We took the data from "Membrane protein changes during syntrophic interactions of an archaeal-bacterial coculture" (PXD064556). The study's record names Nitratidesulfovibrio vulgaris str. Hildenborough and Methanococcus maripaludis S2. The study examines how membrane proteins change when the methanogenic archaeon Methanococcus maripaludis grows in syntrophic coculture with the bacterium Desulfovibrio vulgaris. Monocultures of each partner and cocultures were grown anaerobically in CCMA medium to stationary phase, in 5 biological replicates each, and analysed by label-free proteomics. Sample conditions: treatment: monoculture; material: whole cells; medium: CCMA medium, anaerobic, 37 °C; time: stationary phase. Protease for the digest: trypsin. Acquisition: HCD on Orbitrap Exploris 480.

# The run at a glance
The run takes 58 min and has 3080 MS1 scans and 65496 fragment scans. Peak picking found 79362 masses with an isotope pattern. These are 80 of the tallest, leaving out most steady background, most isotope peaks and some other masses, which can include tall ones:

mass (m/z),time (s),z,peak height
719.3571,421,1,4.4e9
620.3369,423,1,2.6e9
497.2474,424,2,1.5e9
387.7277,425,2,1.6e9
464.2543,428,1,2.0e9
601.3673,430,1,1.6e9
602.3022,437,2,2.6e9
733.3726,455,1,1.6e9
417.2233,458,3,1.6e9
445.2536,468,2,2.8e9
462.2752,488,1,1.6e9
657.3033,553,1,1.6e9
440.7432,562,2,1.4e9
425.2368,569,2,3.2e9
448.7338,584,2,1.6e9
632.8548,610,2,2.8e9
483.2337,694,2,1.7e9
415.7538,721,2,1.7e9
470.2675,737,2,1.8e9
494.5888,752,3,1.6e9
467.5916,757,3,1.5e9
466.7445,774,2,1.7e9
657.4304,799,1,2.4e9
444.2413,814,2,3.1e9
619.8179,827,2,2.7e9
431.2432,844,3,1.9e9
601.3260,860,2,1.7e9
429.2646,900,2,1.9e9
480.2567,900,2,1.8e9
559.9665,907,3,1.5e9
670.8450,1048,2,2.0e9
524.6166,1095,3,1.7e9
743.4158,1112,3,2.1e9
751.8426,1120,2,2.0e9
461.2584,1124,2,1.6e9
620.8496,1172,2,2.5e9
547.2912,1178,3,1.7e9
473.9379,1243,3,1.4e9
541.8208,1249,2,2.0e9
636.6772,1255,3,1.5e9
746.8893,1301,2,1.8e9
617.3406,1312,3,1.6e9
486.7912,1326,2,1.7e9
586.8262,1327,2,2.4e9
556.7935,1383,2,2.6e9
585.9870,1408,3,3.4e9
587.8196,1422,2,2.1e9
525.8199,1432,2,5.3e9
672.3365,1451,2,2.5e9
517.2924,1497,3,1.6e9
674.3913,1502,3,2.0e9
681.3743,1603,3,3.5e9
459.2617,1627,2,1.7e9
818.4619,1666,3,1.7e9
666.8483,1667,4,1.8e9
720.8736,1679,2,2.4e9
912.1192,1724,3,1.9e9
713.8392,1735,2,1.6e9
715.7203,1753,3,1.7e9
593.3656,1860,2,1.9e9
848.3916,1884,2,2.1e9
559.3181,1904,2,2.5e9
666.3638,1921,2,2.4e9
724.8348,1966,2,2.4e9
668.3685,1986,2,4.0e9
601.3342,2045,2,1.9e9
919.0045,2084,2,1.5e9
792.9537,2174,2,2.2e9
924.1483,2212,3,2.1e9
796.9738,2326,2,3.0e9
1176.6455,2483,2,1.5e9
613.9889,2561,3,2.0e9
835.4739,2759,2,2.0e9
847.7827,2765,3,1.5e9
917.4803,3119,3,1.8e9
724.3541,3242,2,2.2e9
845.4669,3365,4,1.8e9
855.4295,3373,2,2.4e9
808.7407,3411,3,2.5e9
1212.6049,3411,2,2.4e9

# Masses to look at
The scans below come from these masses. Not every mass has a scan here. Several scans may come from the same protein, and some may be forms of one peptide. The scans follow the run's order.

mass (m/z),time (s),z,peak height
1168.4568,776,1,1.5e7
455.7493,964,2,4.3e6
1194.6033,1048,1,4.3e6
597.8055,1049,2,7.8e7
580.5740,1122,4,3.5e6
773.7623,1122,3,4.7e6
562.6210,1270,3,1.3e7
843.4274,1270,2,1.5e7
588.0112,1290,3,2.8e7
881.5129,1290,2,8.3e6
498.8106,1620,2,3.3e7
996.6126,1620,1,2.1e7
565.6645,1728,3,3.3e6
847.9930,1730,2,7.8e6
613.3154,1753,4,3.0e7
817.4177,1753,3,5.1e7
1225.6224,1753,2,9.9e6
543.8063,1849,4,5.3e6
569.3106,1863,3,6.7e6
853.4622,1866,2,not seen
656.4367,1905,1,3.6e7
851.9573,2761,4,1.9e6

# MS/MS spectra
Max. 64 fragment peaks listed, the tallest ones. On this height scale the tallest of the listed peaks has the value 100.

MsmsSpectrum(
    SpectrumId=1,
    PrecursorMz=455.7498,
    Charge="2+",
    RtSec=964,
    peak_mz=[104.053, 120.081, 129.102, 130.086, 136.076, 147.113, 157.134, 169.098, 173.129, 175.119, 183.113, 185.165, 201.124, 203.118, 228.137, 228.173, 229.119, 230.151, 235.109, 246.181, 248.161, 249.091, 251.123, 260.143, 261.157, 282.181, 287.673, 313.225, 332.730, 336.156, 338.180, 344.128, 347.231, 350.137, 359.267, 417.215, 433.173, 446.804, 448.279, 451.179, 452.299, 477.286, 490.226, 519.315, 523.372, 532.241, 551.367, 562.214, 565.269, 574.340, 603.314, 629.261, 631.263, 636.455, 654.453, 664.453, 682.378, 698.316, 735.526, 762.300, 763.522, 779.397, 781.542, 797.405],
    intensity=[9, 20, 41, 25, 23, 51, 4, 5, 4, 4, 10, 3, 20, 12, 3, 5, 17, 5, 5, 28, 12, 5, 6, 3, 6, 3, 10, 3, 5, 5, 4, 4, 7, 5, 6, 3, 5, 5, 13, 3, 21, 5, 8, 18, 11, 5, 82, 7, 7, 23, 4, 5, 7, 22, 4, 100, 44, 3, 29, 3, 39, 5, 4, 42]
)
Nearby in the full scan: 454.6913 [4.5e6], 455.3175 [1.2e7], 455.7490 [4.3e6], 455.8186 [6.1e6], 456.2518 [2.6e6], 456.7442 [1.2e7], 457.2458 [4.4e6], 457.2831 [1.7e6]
Sequence: LDYATVTK
Chance of being right: 0.99
Matched peaks:
- y1, 147.113
- y6, 682.378
- y7, 797.405
- y1-H2O, 129.102
- y1-NH3, 130.086
- immonium Y, 136.076
- a2, 201.124
- y5, 519.315
- b2, 229.119
- y4, 448.279
- y2, 248.161
- y3, 347.231
- int. DYA, 350.137
- y2-H2O, 230.151
- y7-H2O, 779.397
- int. YAT, 336.156

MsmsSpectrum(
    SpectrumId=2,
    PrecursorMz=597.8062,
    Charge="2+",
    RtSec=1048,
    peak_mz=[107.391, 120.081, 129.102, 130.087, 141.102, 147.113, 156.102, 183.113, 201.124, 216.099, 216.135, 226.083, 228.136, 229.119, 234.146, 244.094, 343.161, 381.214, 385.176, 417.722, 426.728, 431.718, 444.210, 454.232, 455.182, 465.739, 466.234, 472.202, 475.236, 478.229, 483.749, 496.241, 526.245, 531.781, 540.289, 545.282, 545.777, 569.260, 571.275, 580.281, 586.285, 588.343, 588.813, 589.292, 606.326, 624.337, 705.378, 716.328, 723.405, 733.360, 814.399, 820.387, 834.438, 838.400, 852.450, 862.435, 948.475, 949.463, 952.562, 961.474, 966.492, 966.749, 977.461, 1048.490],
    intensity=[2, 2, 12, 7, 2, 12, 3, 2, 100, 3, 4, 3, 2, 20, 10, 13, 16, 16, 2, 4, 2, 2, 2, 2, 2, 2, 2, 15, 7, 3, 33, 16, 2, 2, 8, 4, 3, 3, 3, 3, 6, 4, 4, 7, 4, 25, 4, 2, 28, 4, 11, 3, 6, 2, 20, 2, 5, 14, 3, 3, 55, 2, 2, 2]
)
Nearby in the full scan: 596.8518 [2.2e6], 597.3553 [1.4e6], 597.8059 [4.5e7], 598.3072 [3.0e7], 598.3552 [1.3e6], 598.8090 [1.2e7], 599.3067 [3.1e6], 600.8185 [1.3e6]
Sequence: DINEVKDFSK
Chance of being right: 0.99
Matched peaks:
- a2, 201.124
- y8, 966.492
- y8(2+), 483.749
- y6, 723.405
- y5, 624.337
- b2, 229.119
- y7, 852.450
- b3, 343.161
- y3, 381.214
- y4, 496.241
- b4, 472.202
- y8-NH3, 949.463
- int. NE, 244.094
- y1, 147.113
- y1-H2O, 129.102
- b7, 814.399
- y2, 234.146
- y9(2+), 540.289
- p-NH3(2+), 589.292
- y8-NH3(2+), 475.236
- y1-NH3, 130.087
- y7-H2O, 834.438
- y8-H2O, 948.475
- y5-H2O, 606.326
- y7-H2O(2+), 417.722
- y2-H2O, 216.135
- int. NE-CO, 216.099
- int. NE-H2O, 226.083
- b5, 571.275
- b8, 961.474
- y4-H2O, 478.229
- y7(2+), 426.728
- a4, 444.210
- int. IN, 228.136
- b4-NH3, 455.182
- y9-NH3(2+), 531.781
- b9, 1048.490
- immonium F, 120.081

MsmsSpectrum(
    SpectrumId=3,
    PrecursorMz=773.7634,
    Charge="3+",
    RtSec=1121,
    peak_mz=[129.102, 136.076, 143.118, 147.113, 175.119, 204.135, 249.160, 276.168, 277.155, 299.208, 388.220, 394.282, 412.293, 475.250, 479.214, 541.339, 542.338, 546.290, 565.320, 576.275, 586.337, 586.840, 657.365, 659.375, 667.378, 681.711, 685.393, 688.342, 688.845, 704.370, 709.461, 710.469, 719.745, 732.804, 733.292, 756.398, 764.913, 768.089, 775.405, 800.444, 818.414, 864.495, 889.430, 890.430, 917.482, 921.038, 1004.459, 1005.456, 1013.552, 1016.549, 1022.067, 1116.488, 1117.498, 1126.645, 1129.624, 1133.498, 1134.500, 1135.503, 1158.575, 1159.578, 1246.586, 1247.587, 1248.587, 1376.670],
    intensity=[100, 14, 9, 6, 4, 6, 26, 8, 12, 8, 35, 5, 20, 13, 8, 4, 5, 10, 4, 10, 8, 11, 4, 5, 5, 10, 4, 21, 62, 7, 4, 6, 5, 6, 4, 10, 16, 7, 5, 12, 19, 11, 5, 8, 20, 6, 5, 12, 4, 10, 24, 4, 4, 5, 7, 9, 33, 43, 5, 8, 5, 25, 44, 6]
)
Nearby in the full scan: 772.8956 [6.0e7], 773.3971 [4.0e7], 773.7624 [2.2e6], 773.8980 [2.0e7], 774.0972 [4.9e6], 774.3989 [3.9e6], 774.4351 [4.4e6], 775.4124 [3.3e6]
Sequence: YLSDLKAGDKVLVVNKNGETR
Chance of being right: 0.99
Matched peaks:
- a2, 249.160
- y19(2+), 1022.067
- y8, 917.482
- y7, 818.414
- immonium Y, 136.076
- y15(2+), 800.444
- b2, 277.155
- y16(2+), 864.495
- y5, 576.275
- b10(2+), 546.290
- y9, 1016.549
- y19(3+), 681.711
- y2, 276.168
- b4, 479.214
- y10, 1129.624
- p-NH3(3+), 768.089
- y6, 704.370
- y17(2+), 921.038
- y10(2+), 565.320
- y1, 175.119
- b19-H2O(2+), 1013.552
Apparently also in the isolation window: GIKIEDDDIASPSGK (2+, m/z 772.90): y1 147.113, y2 204.135, b3 299.208, y4 388.220, b4 412.293, y5 475.250, b5 541.339, y7 659.375, y9 889.430, y10 1004.459, y11 1133.498, y12 1246.586

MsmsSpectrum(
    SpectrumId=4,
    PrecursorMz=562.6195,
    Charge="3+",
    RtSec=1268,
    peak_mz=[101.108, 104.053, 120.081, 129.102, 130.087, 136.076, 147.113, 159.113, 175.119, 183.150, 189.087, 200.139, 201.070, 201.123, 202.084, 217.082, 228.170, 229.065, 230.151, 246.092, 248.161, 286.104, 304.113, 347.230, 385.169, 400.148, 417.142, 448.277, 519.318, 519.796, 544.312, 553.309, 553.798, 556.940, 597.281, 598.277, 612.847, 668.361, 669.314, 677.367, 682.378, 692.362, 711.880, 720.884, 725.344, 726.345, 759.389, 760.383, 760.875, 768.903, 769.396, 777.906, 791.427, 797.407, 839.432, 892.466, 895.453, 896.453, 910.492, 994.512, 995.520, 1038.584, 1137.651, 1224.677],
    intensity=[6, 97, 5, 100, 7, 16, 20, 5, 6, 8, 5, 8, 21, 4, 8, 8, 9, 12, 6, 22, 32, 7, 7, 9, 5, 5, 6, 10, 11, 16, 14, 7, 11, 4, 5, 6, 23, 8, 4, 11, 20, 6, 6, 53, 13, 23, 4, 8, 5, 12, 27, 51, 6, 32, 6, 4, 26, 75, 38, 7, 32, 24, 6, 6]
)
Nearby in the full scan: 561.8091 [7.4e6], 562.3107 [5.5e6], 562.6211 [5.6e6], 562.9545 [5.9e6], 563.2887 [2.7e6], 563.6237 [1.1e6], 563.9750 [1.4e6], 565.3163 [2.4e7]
Against scan 1, this peptide measures about 775.35 Da heavier. Recurring here: scan 1's y1, y2, y3, y4, y5, y6 and y7.
Sequence: MNSESVKLDYATVTK
Chance of being right: 0.99
Matched peaks:
- y1-H2O, 129.102
- immonium M, 104.053
- y13(2+), 720.884
- y14(2+), 777.906
- y8, 910.492
- y7, 797.407
- y2, 248.161
- y14-NH3(2+), 769.396
- y9, 1038.584
- y11(2+), 612.847
- b2, 246.092
- y1, 147.113
- y6, 682.378
- y9(2+), 519.796
- immonium Y, 136.076
- b2-NH3, 229.065
- y14-H2O(2+), 768.903
- y12(2+), 677.367
- y5, 519.318
- y4, 448.277
- y3, 347.230
- int. VK, 228.170
- y12-H2O(2+), 668.361
- int. SE, 217.082
- int. NS, 202.084
- y1-NH3, 130.087
- int. SES-H2O, 286.104
- int. SES, 304.113
- y10, 1137.651
- y13-H2O(2+), 711.880
- immonium K, 101.108
- y11, 1224.677
- y2-H2O, 230.151
- int. SE-CO, 189.087
- p-NH3(3+), 556.940
- int. TV, 201.123

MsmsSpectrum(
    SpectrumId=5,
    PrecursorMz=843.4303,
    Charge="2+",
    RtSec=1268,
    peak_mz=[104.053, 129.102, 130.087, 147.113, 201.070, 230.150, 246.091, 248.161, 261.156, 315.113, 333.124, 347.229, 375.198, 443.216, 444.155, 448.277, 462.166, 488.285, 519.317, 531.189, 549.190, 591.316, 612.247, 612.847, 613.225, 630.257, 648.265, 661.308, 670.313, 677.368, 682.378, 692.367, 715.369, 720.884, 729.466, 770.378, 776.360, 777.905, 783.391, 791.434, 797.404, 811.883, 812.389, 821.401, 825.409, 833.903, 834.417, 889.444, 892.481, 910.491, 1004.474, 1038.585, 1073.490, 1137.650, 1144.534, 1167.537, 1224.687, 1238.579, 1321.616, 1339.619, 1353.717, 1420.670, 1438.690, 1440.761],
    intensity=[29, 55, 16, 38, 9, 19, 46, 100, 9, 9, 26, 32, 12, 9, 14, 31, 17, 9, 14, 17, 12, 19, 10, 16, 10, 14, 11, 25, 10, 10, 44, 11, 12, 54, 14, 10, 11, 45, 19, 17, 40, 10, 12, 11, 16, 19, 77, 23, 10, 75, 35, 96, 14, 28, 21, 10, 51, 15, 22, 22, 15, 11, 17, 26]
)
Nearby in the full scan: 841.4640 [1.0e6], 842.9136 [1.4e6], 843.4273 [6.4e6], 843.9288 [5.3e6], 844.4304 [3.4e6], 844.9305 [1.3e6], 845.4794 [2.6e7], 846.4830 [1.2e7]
Same neutral mass as scan 4, in a different charge state and at about the same time. Shared peaks include scan 4's y8, y9, y10, y11, y11(2+), y12(2+), y13(2+) and y14(2+).
Sequence: MNSESVKLDYATVTK
Chance of being right: 0.99
Matched peaks:
- y2, 248.161
- y9, 1038.585
- p-H2O(2+), 834.417
- y8, 910.491
- y1-H2O, 129.102
- y13(2+), 720.884
- y11, 1224.687
- b2, 246.091
- y14(2+), 777.905
- y6, 682.378
- y7, 797.404
- y1, 147.113
- b9, 1004.474
- y3, 347.229
- y4, 448.277
- immonium M, 104.053
- y10, 1137.650
- y13, 1440.761
- b3, 333.124
- b12-H2O(2+), 661.308
- b8, 889.444
- b12, 1339.619
- b12-H2O, 1321.616
- y2-H2O, 230.150
- b13, 1438.690
- b4, 462.166
- b5-H2O, 531.189
- y11(2+), 612.847
- y1-NH3, 130.087
- b11, 1238.579
- y12, 1353.717
- b4-H2O, 444.155
- y5, 519.317
- b6-H2O, 630.257
- b7, 776.360
- b13-H2O, 1420.670
- b6, 648.265
- b12(2+), 670.313
- y8-H2O, 892.481
- b10, 1167.537
- y12(2+), 677.368
- b14(2+), 770.378
- b3-H2O, 315.113

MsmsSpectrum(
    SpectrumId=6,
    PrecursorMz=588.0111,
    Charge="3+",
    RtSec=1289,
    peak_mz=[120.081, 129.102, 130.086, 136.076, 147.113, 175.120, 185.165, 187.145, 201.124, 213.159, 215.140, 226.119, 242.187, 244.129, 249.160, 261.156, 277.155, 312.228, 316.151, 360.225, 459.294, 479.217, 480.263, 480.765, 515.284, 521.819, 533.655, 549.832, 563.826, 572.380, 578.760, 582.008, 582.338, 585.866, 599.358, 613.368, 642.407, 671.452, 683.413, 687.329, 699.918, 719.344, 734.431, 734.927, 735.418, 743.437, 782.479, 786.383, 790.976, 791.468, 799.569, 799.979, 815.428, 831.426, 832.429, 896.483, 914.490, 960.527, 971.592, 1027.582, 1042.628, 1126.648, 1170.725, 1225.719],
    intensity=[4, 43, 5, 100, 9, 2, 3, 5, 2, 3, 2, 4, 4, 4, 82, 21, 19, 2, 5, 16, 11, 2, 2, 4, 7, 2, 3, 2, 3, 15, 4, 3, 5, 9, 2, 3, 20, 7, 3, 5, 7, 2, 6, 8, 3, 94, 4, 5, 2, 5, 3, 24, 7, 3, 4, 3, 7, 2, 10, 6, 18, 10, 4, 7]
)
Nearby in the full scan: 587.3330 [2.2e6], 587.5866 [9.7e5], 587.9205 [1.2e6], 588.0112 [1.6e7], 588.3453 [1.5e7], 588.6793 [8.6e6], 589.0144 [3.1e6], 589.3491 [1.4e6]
Compared with scan 3, this peptide measures about 557.26 Da lighter. Recurring here: that scan's b2 and b4. Shifted by that mass: scan 3's y6 to 147.113 (y1 here), y7 to 261.156 (y2 here), y8 to 360.225 (y3 here), y9 to 459.294 (y4 here), y10 to 572.380 (y5 here).
Sequence: YLSDLKAGDKVLVVNK
Chance of being right: 0.99
Matched peaks:
- immonium Y, 136.076
- y14(2+), 743.437
- a2, 249.160
- y1-H2O, 129.102
- y15(2+), 799.979
- y2, 261.156
- y12(2+), 642.407
- b2, 277.155
- y10, 1042.628
- y3, 360.225
- y5, 572.380
- y4, 459.294
- y9, 971.592
- y1, 147.113
- y11(2+), 585.866
- y14-NH3(2+), 734.927
- y13(2+), 699.918
- y6, 671.452
- y14-H2O(2+), 734.431
- int. LSD, 316.151
- y1-NH3, 130.086
- p-NH3(3+), 582.338
- y15-NH3(2+), 791.468
- y2-NH3, 244.129
- int. LK, 242.187
- y11, 1170.725
- p-H2O(3+), 582.008
- y15(3+), 533.655
- int. VL-CO, 185.165
- int. VL, 213.159
- b8-NH3, 831.426
- y10(2+), 521.819
- int. VLV, 312.228
- b4, 479.217
- y15-H2O(2+), 790.976
- int. LS, 201.124

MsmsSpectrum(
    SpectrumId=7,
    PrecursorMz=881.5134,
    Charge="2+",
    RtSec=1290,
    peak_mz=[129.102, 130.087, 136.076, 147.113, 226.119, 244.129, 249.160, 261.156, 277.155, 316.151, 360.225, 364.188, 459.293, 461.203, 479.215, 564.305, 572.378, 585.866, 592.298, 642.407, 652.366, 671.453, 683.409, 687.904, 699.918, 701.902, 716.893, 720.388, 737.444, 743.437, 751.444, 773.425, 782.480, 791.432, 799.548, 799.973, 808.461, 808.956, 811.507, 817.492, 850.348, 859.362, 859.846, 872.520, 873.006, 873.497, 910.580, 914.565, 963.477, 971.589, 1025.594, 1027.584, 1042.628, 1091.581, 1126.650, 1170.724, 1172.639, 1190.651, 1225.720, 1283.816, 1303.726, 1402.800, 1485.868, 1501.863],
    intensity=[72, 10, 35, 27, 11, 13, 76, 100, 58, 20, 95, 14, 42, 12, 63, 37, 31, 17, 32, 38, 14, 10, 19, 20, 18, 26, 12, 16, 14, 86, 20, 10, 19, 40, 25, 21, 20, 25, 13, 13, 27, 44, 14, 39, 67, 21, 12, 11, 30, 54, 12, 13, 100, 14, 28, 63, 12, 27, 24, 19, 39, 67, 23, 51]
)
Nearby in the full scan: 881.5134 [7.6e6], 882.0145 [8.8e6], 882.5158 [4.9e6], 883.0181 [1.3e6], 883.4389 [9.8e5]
The same neutral mass as scan 6, at another charge and at about the same time. Shared peaks include scan 6's y9, y10, y11, y11(2+), y12(2+), y13(2+), y14(2+) and y15(2+).
Sequence: YLSDLKAGDKVLVVNK
Chance of being right: 0.99
Matched peaks:
- y2, 261.156
- y10, 1042.628
- y3, 360.225
- y14(2+), 743.437
- a2, 249.160
- y1-H2O, 129.102
- b13, 1402.800
- p-NH3(2+), 873.006
- y11, 1170.724
- b4, 479.215
- b2, 277.155
- y9, 971.589
- b14, 1501.863
- y4, 459.293
- b7, 791.432
- b12, 1303.726
- y12(2+), 642.407
- a5, 564.305
- immonium Y, 136.076
- b5, 592.298
- y5, 572.378
- b9, 963.477
- y1, 147.113
- b11, 1190.651
- b13(2+), 701.902
- y7, 799.548
- b15(2+) iso1, 808.956
- y14, 1485.868
- y15(2+), 799.973
- b14(2+), 751.444
- int. LSD, 316.151
- b15(2+), 808.461
- y12, 1283.816
- y13(2+), 699.918
- y11(2+), 585.866
- b6, 720.388
- b12(2+), 652.366
- b3, 364.188
- b10, 1091.581
- y2-NH3, 244.129
- y10-NH3, 1025.594
- b11-H2O, 1172.639
- b4-H2O, 461.203
- y8, 914.565
- y6, 671.453
- b7-H2O, 773.425
- y1-NH3, 130.087

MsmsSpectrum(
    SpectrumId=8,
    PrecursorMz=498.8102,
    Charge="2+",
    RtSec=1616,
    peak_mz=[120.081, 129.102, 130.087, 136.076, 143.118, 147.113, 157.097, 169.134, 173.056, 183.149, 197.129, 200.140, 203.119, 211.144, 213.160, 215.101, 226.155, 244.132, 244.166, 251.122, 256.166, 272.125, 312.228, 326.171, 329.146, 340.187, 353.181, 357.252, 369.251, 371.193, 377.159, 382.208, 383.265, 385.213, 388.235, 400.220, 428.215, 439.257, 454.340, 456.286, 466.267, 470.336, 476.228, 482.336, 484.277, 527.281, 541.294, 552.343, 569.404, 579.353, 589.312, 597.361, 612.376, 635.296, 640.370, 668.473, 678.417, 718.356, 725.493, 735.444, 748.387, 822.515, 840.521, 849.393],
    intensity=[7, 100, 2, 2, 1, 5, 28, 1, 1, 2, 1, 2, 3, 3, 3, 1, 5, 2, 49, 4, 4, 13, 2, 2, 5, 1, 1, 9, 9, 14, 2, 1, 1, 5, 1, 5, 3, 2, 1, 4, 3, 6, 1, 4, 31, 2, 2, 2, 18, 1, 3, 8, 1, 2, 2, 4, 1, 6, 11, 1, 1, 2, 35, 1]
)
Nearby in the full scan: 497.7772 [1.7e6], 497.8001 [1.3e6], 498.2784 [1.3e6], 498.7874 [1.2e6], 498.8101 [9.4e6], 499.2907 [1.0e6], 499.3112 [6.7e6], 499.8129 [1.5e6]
Sequence: GVDGVVLIPK
Chance of being right: 0.99
Matched peaks:
- a2, 129.102
- y2, 244.166
- y8, 840.521
- b2, 157.097
- y5, 569.404
- int. VDGV, 371.193
- b3, 272.125
- y7, 725.493
- y3, 357.252
- int. GVVL, 369.251
- y4, 470.336
- b4, 329.146
- y1, 147.113
- a5, 400.220
- y2-H2O, 226.155
- int. GVV, 256.166
- y6, 668.473
- b5, 428.215
- int. IP, 211.144
- int. VL, 213.160
- int. IP-CO, 183.149
- a3, 244.132
- b7, 640.370
- y1-NH3, 130.087
- int. VVL, 312.228
- y8-H2O, 822.515
- b6, 527.281
- b8-H2O, 735.444
- int. VD, 215.101
- int. DG, 173.056
- a7, 612.376

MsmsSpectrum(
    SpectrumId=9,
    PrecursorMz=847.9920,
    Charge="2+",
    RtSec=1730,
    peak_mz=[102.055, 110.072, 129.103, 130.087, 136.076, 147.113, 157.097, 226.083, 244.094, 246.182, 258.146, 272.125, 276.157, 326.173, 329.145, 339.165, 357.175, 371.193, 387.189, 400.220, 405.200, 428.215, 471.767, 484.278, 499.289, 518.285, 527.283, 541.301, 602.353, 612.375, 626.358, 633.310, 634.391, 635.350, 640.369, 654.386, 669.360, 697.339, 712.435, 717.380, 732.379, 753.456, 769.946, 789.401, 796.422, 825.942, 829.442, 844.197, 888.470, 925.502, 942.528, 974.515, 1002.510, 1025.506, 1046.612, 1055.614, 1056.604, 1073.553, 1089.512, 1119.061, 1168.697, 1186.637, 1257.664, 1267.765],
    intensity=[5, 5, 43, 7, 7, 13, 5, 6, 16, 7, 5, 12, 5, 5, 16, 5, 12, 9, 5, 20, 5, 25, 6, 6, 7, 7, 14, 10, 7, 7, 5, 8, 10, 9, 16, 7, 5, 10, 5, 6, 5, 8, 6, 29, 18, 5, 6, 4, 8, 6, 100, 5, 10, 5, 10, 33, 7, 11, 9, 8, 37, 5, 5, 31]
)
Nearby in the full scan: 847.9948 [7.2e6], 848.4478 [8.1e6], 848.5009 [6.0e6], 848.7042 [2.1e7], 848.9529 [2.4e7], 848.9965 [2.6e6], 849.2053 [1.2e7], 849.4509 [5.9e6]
Compared with scan 8, the neutral mass is about 698.36 Da heavier. Shared peaks include scan 8's b2, b3, b4, b5, b6, b7 and y1. Moved by the same mass: that scan's y2 to 942.528 (y8 here), y3 to 1055.614 (y9 here), y4 to 1168.697 (y10 here), y5 to 1267.765 (y11 here).
Sequence: GVDGVVLIPKDINEVK
Chance of being right: 0.99
Matched peaks:
- y8, 942.528
- a2, 129.103
- y10, 1168.697
- y9, 1055.614
- y11, 1267.765
- b5, 428.215
- a5, 400.220
- int. NE, 244.094
- b4, 329.145
- b7, 640.369
- b6, 527.283
- y1, 147.113
- b3, 272.125
- y11(2+), 634.391
- int. VDGV, 371.193
- b8, 753.456
- y2, 246.182
- y5, 602.353
- a6, 499.289
- y1-NH3, 130.087
- a7, 612.375
- y14(2+), 769.946
- y8-NH3, 925.502
- y6, 717.380
- y8(2+), 471.767
- int. NE-H2O, 226.083
- b2, 157.097
- immonium E, 102.055
- y13(2+), 712.435

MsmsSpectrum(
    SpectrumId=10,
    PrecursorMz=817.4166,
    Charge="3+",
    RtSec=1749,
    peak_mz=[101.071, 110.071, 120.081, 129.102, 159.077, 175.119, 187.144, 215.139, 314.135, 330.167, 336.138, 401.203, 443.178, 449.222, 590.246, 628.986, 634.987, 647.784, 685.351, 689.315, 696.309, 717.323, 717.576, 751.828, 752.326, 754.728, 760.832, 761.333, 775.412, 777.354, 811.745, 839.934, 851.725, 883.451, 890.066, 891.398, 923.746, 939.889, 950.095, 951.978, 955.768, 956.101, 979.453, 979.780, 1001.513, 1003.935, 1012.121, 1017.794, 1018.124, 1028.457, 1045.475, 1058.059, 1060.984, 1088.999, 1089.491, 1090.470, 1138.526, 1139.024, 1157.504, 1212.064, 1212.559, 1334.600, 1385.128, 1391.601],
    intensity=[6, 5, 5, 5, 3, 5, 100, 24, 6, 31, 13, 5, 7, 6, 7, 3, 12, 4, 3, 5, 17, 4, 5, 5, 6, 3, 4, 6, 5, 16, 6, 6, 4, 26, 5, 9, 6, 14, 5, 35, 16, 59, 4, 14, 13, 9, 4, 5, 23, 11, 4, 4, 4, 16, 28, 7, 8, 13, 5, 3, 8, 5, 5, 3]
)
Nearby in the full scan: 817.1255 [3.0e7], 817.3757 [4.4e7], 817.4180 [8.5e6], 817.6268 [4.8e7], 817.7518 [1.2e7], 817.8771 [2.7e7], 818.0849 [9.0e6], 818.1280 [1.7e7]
Sequence: GMFLVHSETVENPYVATRPFR
Chance of being right: 0.90
Matched peaks:
- y16(2+), 951.978
- y15(2+), 883.451
- y17(2+), 1001.513
- b3, 336.138
- b4, 449.222
- y14(2+), 839.934
- p-NH3(3+), 811.745
- immonium F, 120.081
- immonium H, 110.071
- y1, 175.119
- y13(2+), 775.412
- y18(2+), 1058.059
- y19(3+), 754.728
- b6, 685.351
Apparently also in the isolation window: TLDAPTDEFVGLKGGEDEPHEHNPMMGWR (4+, m/z 817.12): b2 215.139, b3 330.167, b4 401.203, y6 777.354, y7 891.398, y8 1028.457, y9 1157.504

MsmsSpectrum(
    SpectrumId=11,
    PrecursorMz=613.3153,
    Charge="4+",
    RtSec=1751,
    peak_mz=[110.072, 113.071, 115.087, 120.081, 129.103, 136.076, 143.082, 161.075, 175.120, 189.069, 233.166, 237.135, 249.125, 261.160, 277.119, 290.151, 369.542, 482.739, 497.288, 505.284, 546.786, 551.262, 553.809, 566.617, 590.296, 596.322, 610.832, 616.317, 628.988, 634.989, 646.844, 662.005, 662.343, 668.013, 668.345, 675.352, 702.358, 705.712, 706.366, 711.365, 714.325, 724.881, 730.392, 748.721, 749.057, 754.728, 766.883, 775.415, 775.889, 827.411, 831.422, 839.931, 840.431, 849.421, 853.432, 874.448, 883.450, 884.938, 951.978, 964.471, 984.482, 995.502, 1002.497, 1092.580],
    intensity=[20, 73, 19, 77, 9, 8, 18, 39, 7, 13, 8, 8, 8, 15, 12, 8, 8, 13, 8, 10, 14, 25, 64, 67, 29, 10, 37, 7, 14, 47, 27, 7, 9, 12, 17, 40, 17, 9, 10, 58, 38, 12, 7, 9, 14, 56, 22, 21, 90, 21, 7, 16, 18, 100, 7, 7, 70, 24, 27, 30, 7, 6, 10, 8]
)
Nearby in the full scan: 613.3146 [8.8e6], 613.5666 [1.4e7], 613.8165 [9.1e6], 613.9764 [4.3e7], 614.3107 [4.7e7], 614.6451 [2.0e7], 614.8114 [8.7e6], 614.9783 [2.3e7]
The same neutral mass as scan 10, at another charge and at about the same time. Recurring here: scan 10's y1, y13(2+), y14(2+), y15(2+), y16(2+) and y19(3+).
Sequence: GMFLVHSETVENPYVATRPFR
Chance of being right: 0.99
Matched peaks:
- immonium F, 120.081
- y15(2+), 883.450
- y9(2+), 553.809
- y19(3+), 754.728
- y16(3+), 634.989
- y11(2+), 675.352
- a2, 161.075
- y10(2+), 610.832
- y16(2+), 951.978
- y13(2+), 775.415
- immonium H, 110.072
- y14(2+) iso1, 840.431
- y17(3+) iso1, 668.345
- y14(2+), 839.931
- int. FL, 261.160
- b2, 189.069
- y17(3+), 668.013
- y12(2+), 724.881
- y8(2+), 505.284
- y18(3+), 705.712
- int. VH, 237.135
- int. FL-CO, 233.166
- int. FLVH, 497.288
- y9(3+), 369.542
- immonium Y, 136.076
- y1, 175.120
- y14-NH3(2+), 831.422
- y15-H2O(2+), 874.448
Apparently also in the isolation window: AAFEETVKHLYSASMR (3+, m/z 613.98): b2 143.082, b3 290.151, y5 551.262, y6 714.325, y7 827.411, y8 964.471

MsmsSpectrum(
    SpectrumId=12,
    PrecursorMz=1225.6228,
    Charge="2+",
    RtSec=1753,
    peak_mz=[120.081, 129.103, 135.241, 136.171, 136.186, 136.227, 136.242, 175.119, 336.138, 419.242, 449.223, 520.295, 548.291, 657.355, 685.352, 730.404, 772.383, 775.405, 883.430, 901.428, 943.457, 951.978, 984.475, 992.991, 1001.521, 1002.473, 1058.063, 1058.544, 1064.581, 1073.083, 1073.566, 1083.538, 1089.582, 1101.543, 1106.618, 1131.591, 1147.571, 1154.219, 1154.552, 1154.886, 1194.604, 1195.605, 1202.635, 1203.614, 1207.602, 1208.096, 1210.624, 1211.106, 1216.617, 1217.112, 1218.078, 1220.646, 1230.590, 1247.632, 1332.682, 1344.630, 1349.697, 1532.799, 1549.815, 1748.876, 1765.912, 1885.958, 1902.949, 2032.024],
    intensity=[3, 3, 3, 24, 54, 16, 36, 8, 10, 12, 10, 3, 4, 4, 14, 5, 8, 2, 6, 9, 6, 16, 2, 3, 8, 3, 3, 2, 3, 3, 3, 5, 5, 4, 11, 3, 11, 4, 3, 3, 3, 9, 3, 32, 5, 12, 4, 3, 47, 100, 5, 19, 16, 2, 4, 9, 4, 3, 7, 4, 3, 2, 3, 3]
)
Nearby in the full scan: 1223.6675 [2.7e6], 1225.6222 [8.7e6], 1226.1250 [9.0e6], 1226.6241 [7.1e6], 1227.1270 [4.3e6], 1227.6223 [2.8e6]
The same neutral mass as scan 11, at another charge and at about the same time. Shared peaks include that scan's y1, y13(2+) and y16(2+).
Sequence: GMFLVHSETVENPYVATRPFR
Chance of being right: 0.99
Matched peaks:
- p-NH3(2+), 1217.112
- p-H2O(2+), 1216.617
- y10, 1220.646
- b11, 1230.590
- y16(2+), 951.978
- b6, 685.352
- y3, 419.242
- y9, 1106.618
- b4, 449.223
- b3, 336.138
- b8, 901.428
- b12, 1344.630
- y17(2+), 1001.521
- b7, 772.383
- y1, 175.119
- y13, 1549.815
- y16-NH3(2+), 943.457
- y9-NH3, 1089.582
- y6-NH3, 730.404
- b10-H2O, 1083.538
- b5, 548.291
- y11, 1349.697
- a6, 657.355
- y15-NH3, 1748.876
- b10, 1101.543
- y11-NH3, 1332.682
- y19(2+), 1131.591
- y18(2+), 1058.063
- y13-NH3, 1532.799
- b9, 1002.473
- y10-H2O, 1202.635
- b18, 2032.024
- immonium F, 120.081
- a5, 520.295
- y16, 1902.949
- y17-NH3(2+), 992.991
- b9-H2O, 984.475
- y13(2+), 775.405

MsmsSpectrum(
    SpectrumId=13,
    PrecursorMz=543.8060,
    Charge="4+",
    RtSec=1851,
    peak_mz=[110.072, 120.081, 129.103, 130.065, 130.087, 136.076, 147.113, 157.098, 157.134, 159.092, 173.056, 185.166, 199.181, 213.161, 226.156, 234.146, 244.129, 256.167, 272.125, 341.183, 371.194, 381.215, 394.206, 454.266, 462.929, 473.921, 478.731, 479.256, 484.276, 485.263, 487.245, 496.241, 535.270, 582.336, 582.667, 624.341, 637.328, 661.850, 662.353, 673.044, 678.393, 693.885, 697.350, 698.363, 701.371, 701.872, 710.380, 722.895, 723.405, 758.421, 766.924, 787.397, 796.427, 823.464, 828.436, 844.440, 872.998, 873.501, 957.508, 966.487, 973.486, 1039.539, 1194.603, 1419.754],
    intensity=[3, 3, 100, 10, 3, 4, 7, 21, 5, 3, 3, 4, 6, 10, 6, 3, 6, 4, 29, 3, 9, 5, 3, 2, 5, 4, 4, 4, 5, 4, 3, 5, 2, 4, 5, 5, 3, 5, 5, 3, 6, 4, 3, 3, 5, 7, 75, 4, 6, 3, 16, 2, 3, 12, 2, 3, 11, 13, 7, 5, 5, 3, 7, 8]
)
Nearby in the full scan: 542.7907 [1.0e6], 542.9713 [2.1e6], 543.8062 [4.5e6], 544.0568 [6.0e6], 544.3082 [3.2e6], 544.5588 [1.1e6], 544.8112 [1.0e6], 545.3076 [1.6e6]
Relative to scan 9, this peptide measures about 477.23 Da heavier. The peaks in common include scan 9's b2, b3 and y1. Shifted by that mass, divided by the ion's charge: scan 9's y2 to 723.405 (y6 here), y6 to 1194.603 (y10 here), y8 to 1419.754 (y12 here), y8(2+) to 710.380 (y12(2+) here), y11(2+) to 872.998 (y15(2+) here).
Sequence: GVDGVVLIPKDINEVKDFSK
Chance of being right: 0.99
Matched peaks:
- a2, 129.103
- y12(2+), 710.380
- b3, 272.125
- b2, 157.098
- y13(2+), 766.924
- y15(2+) iso1, 873.501
- y14(2+), 823.464
- y15(2+), 872.998
- int. VL, 213.161
- int. VDGV, 371.194
- y12, 1419.754
- y12-NH3(2+), 701.872
- y10, 1194.603
- y1, 147.113
- a3, 244.129
- y6, 723.405
- int. PK, 226.156
- y5, 624.341
- y15(3+) iso1, 582.667
- y3, 381.215
- y8, 966.487
- y11(2+) iso1, 662.353
- y4, 496.241
- y11(2+), 661.850
- y12-H2O(2+), 701.371
- int. VL-CO, 185.166
- y15(3+), 582.336
- y12(3+), 473.921
- int. GVV, 256.167
- int. PKDINE, 697.350
- immonium F, 120.081
- int. DG, 173.056
- y2, 234.146
- y1-NH3, 130.087
- int. PKD, 341.183
- int. IPKD, 454.266

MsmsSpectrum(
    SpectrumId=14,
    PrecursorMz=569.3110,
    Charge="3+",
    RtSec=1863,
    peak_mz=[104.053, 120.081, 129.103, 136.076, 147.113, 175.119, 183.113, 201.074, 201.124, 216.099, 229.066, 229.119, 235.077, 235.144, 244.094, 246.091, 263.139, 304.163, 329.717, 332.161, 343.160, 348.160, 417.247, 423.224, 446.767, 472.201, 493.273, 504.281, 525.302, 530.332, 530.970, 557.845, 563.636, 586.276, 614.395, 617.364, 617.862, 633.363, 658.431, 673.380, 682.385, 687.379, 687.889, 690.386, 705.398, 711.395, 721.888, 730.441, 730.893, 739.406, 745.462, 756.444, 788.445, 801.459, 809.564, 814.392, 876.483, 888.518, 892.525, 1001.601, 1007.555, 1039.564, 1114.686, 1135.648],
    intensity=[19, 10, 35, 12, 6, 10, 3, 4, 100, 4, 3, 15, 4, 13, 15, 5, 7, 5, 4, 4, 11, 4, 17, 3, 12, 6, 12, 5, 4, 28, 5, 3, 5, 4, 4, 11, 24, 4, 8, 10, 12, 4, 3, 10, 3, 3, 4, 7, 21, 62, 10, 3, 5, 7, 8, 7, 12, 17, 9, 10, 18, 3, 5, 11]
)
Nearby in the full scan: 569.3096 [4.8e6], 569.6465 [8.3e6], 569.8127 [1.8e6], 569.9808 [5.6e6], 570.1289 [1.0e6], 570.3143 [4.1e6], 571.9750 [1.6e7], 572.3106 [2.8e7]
Compared with scan 2, the neutral mass is about 511.31 Da heavier. Shared peaks include scan 2's b2, b3, b4 and b7. Shifted by that mass: scan 2's y1 to 658.431 (y5 here), y2 to 745.462 (y6 here), y3 to 892.525 (y7 here), y4 to 1007.555 (y8 here), y5 to 1135.648 (y9 here).
Sequence: DINEVKDFSKLIER
Chance of being right: 0.99
Matched peaks:
- a2, 201.124
- y12(2+), 739.406
- y4, 530.332
- y10(2+), 617.862
- y12-NH3(2+), 730.893
- y8, 1007.555
- y3, 417.247
- int. NE, 244.094
- b2, 229.119
- y12(3+), 493.273
- y7(2+), 446.767
- y11(2+), 682.385
- b3, 343.160
- y9, 1135.648
- immonium F, 120.081
- y11-H2O(2+), 673.380
- y6, 745.462
- y1, 175.119
- y7, 892.525
- y5, 658.431
- b7, 814.392
- b4, 472.201
- y8(2+), 504.281
- y2, 304.163
- p-NH3(3+), 563.636
- y13(3+), 530.970
- int. NE-CO, 216.099
- y5(2+), 329.717

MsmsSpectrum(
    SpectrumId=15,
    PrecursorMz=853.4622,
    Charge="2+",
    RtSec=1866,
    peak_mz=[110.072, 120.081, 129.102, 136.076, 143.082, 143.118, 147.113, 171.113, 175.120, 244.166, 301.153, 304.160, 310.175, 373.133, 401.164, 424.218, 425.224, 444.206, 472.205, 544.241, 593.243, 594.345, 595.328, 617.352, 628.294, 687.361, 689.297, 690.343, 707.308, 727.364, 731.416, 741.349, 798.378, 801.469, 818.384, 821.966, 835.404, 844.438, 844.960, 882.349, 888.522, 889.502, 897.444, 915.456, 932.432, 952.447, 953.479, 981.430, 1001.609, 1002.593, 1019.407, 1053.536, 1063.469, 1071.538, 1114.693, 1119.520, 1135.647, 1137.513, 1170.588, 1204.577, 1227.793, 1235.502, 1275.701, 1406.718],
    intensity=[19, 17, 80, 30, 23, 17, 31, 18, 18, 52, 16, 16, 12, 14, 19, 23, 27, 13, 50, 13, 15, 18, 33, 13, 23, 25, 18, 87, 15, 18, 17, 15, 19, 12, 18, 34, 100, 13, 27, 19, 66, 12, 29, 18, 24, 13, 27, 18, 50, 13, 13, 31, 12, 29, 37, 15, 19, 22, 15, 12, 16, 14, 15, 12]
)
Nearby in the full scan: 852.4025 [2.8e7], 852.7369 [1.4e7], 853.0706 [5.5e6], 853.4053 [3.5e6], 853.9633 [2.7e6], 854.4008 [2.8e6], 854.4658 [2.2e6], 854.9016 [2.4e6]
Same neutral mass as scan 14, at another charge and at about the same time. Shared peaks include scan 14's b4, y1, y2 and y9.
Sequence: DINEVKDFSKLIER
Chance of being right: 0.90
Matched peaks:
- b4, 472.205
- p-NH3(2+), 844.960
- y9, 1135.647
- y1, 175.120
- immonium F, 120.081
- y2, 304.160
- a4, 444.206
- p-H2O(2+), 844.438

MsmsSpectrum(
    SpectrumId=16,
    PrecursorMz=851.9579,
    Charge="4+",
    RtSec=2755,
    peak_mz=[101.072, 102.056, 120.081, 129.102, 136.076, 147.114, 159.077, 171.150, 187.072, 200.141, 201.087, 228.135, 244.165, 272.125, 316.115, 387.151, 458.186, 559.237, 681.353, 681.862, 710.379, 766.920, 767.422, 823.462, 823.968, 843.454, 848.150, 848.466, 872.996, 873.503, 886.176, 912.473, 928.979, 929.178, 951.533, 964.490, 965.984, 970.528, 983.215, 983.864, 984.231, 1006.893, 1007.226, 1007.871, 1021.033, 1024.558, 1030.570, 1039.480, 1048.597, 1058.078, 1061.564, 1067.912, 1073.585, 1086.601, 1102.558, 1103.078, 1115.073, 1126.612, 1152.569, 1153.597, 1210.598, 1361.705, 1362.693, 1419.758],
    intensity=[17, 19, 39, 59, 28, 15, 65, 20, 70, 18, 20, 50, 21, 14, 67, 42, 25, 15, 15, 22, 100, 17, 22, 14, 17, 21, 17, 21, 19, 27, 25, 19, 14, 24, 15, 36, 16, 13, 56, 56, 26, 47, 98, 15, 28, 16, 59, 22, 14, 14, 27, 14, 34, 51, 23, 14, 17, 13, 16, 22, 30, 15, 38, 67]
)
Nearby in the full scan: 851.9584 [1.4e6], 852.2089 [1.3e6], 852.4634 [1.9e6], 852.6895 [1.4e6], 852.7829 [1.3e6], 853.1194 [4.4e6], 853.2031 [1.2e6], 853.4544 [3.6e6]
Relative to scan 13, the neutral mass is about 1232.61 Da heavier. The peaks in common include that scan's y1, y12, y12(2+), y13(2+), y14(2+) and y15(2+).
Sequence: DAEAAYEILEKGVDGVVLIPKDINEVKDFSK
Chance of being right: 0.90
Matched peaks:
- y12(2+), 710.379
- y27(3+) iso1, 1007.226
- b2, 187.072
- y12, 1419.758
- b3, 316.115
- a2, 159.077
- y1-H2O, 129.102
- y28(3+), 1030.570
- y26(3+), 983.215
- y20(2+), 1086.601
- int. IN, 228.135
- y27(3+), 1006.893
- b4, 387.151
- immonium F, 120.081
- y29(3+), 1073.585
- immonium Y, 136.076
- y9-H2O, 1061.564
- y15(2+) iso1, 873.503
- b5, 458.186
- y21(3+), 767.422
- int. AE, 201.087
- immonium E, 102.056
- y15(2+), 872.996
- int. IN-CO, 200.141
- y23(3+), 848.150
- y13(2+), 766.920
- y14(2+) iso1, 823.968
- y1, 147.114
- y19(2+), 1058.078
- int. AEA, 272.125
- y14(2+), 823.462
- b27(3+), 970.528

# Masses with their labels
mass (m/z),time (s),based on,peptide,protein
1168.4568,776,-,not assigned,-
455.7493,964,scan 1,LDYATVTK,aroB'
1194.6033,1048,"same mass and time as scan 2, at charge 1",DINEVKDFSK,aroB'
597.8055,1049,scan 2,DINEVKDFSK,aroB'
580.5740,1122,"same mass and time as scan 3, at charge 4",YLSDLKAGDKVLVVNKNGETR,aroB'
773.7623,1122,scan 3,YLSDLKAGDKVLVVNKNGETR,aroB'
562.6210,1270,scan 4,MNSESVKLDYATVTK,aroB'
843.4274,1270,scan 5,MNSESVKLDYATVTK,aroB'
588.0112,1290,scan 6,YLSDLKAGDKVLVVNK,aroB'
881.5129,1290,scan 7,YLSDLKAGDKVLVVNK,aroB'
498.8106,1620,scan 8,GVDGVVLIPK,aroB'
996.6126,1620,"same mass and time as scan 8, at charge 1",GVDGVVLIPK,aroB'
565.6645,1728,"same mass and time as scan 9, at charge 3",GVDGVVLIPKDINEVK,aroB'
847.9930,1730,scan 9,GVDGVVLIPKDINEVK,aroB'
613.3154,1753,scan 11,GMFLVHSETVENPYVATRPFR,aroB'
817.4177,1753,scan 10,GMFLVHSETVENPYVATRPFR,aroB'
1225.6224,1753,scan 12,GMFLVHSETVENPYVATRPFR,aroB'
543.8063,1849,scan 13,GVDGVVLIPKDINEVKDFSK,aroB'
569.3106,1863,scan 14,DINEVKDFSKLIER,aroB'
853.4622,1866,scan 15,DINEVKDFSKLIER,aroB'
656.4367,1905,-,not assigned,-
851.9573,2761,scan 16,DAEAAYEILEKGVDGVVLIPKDINEVKDFSK,aroB'

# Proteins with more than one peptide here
- Scans 1, 2, 3, 4, 5, 6, 7, 8, 9, 10, 11, 12, 13, 14, 15 and 16: 11 peptides of 3-dehydroquinate synthase (aroB', Q6M1B0). These scans cover residues 142-191, 223-243 and 262-282 of its 361 residues.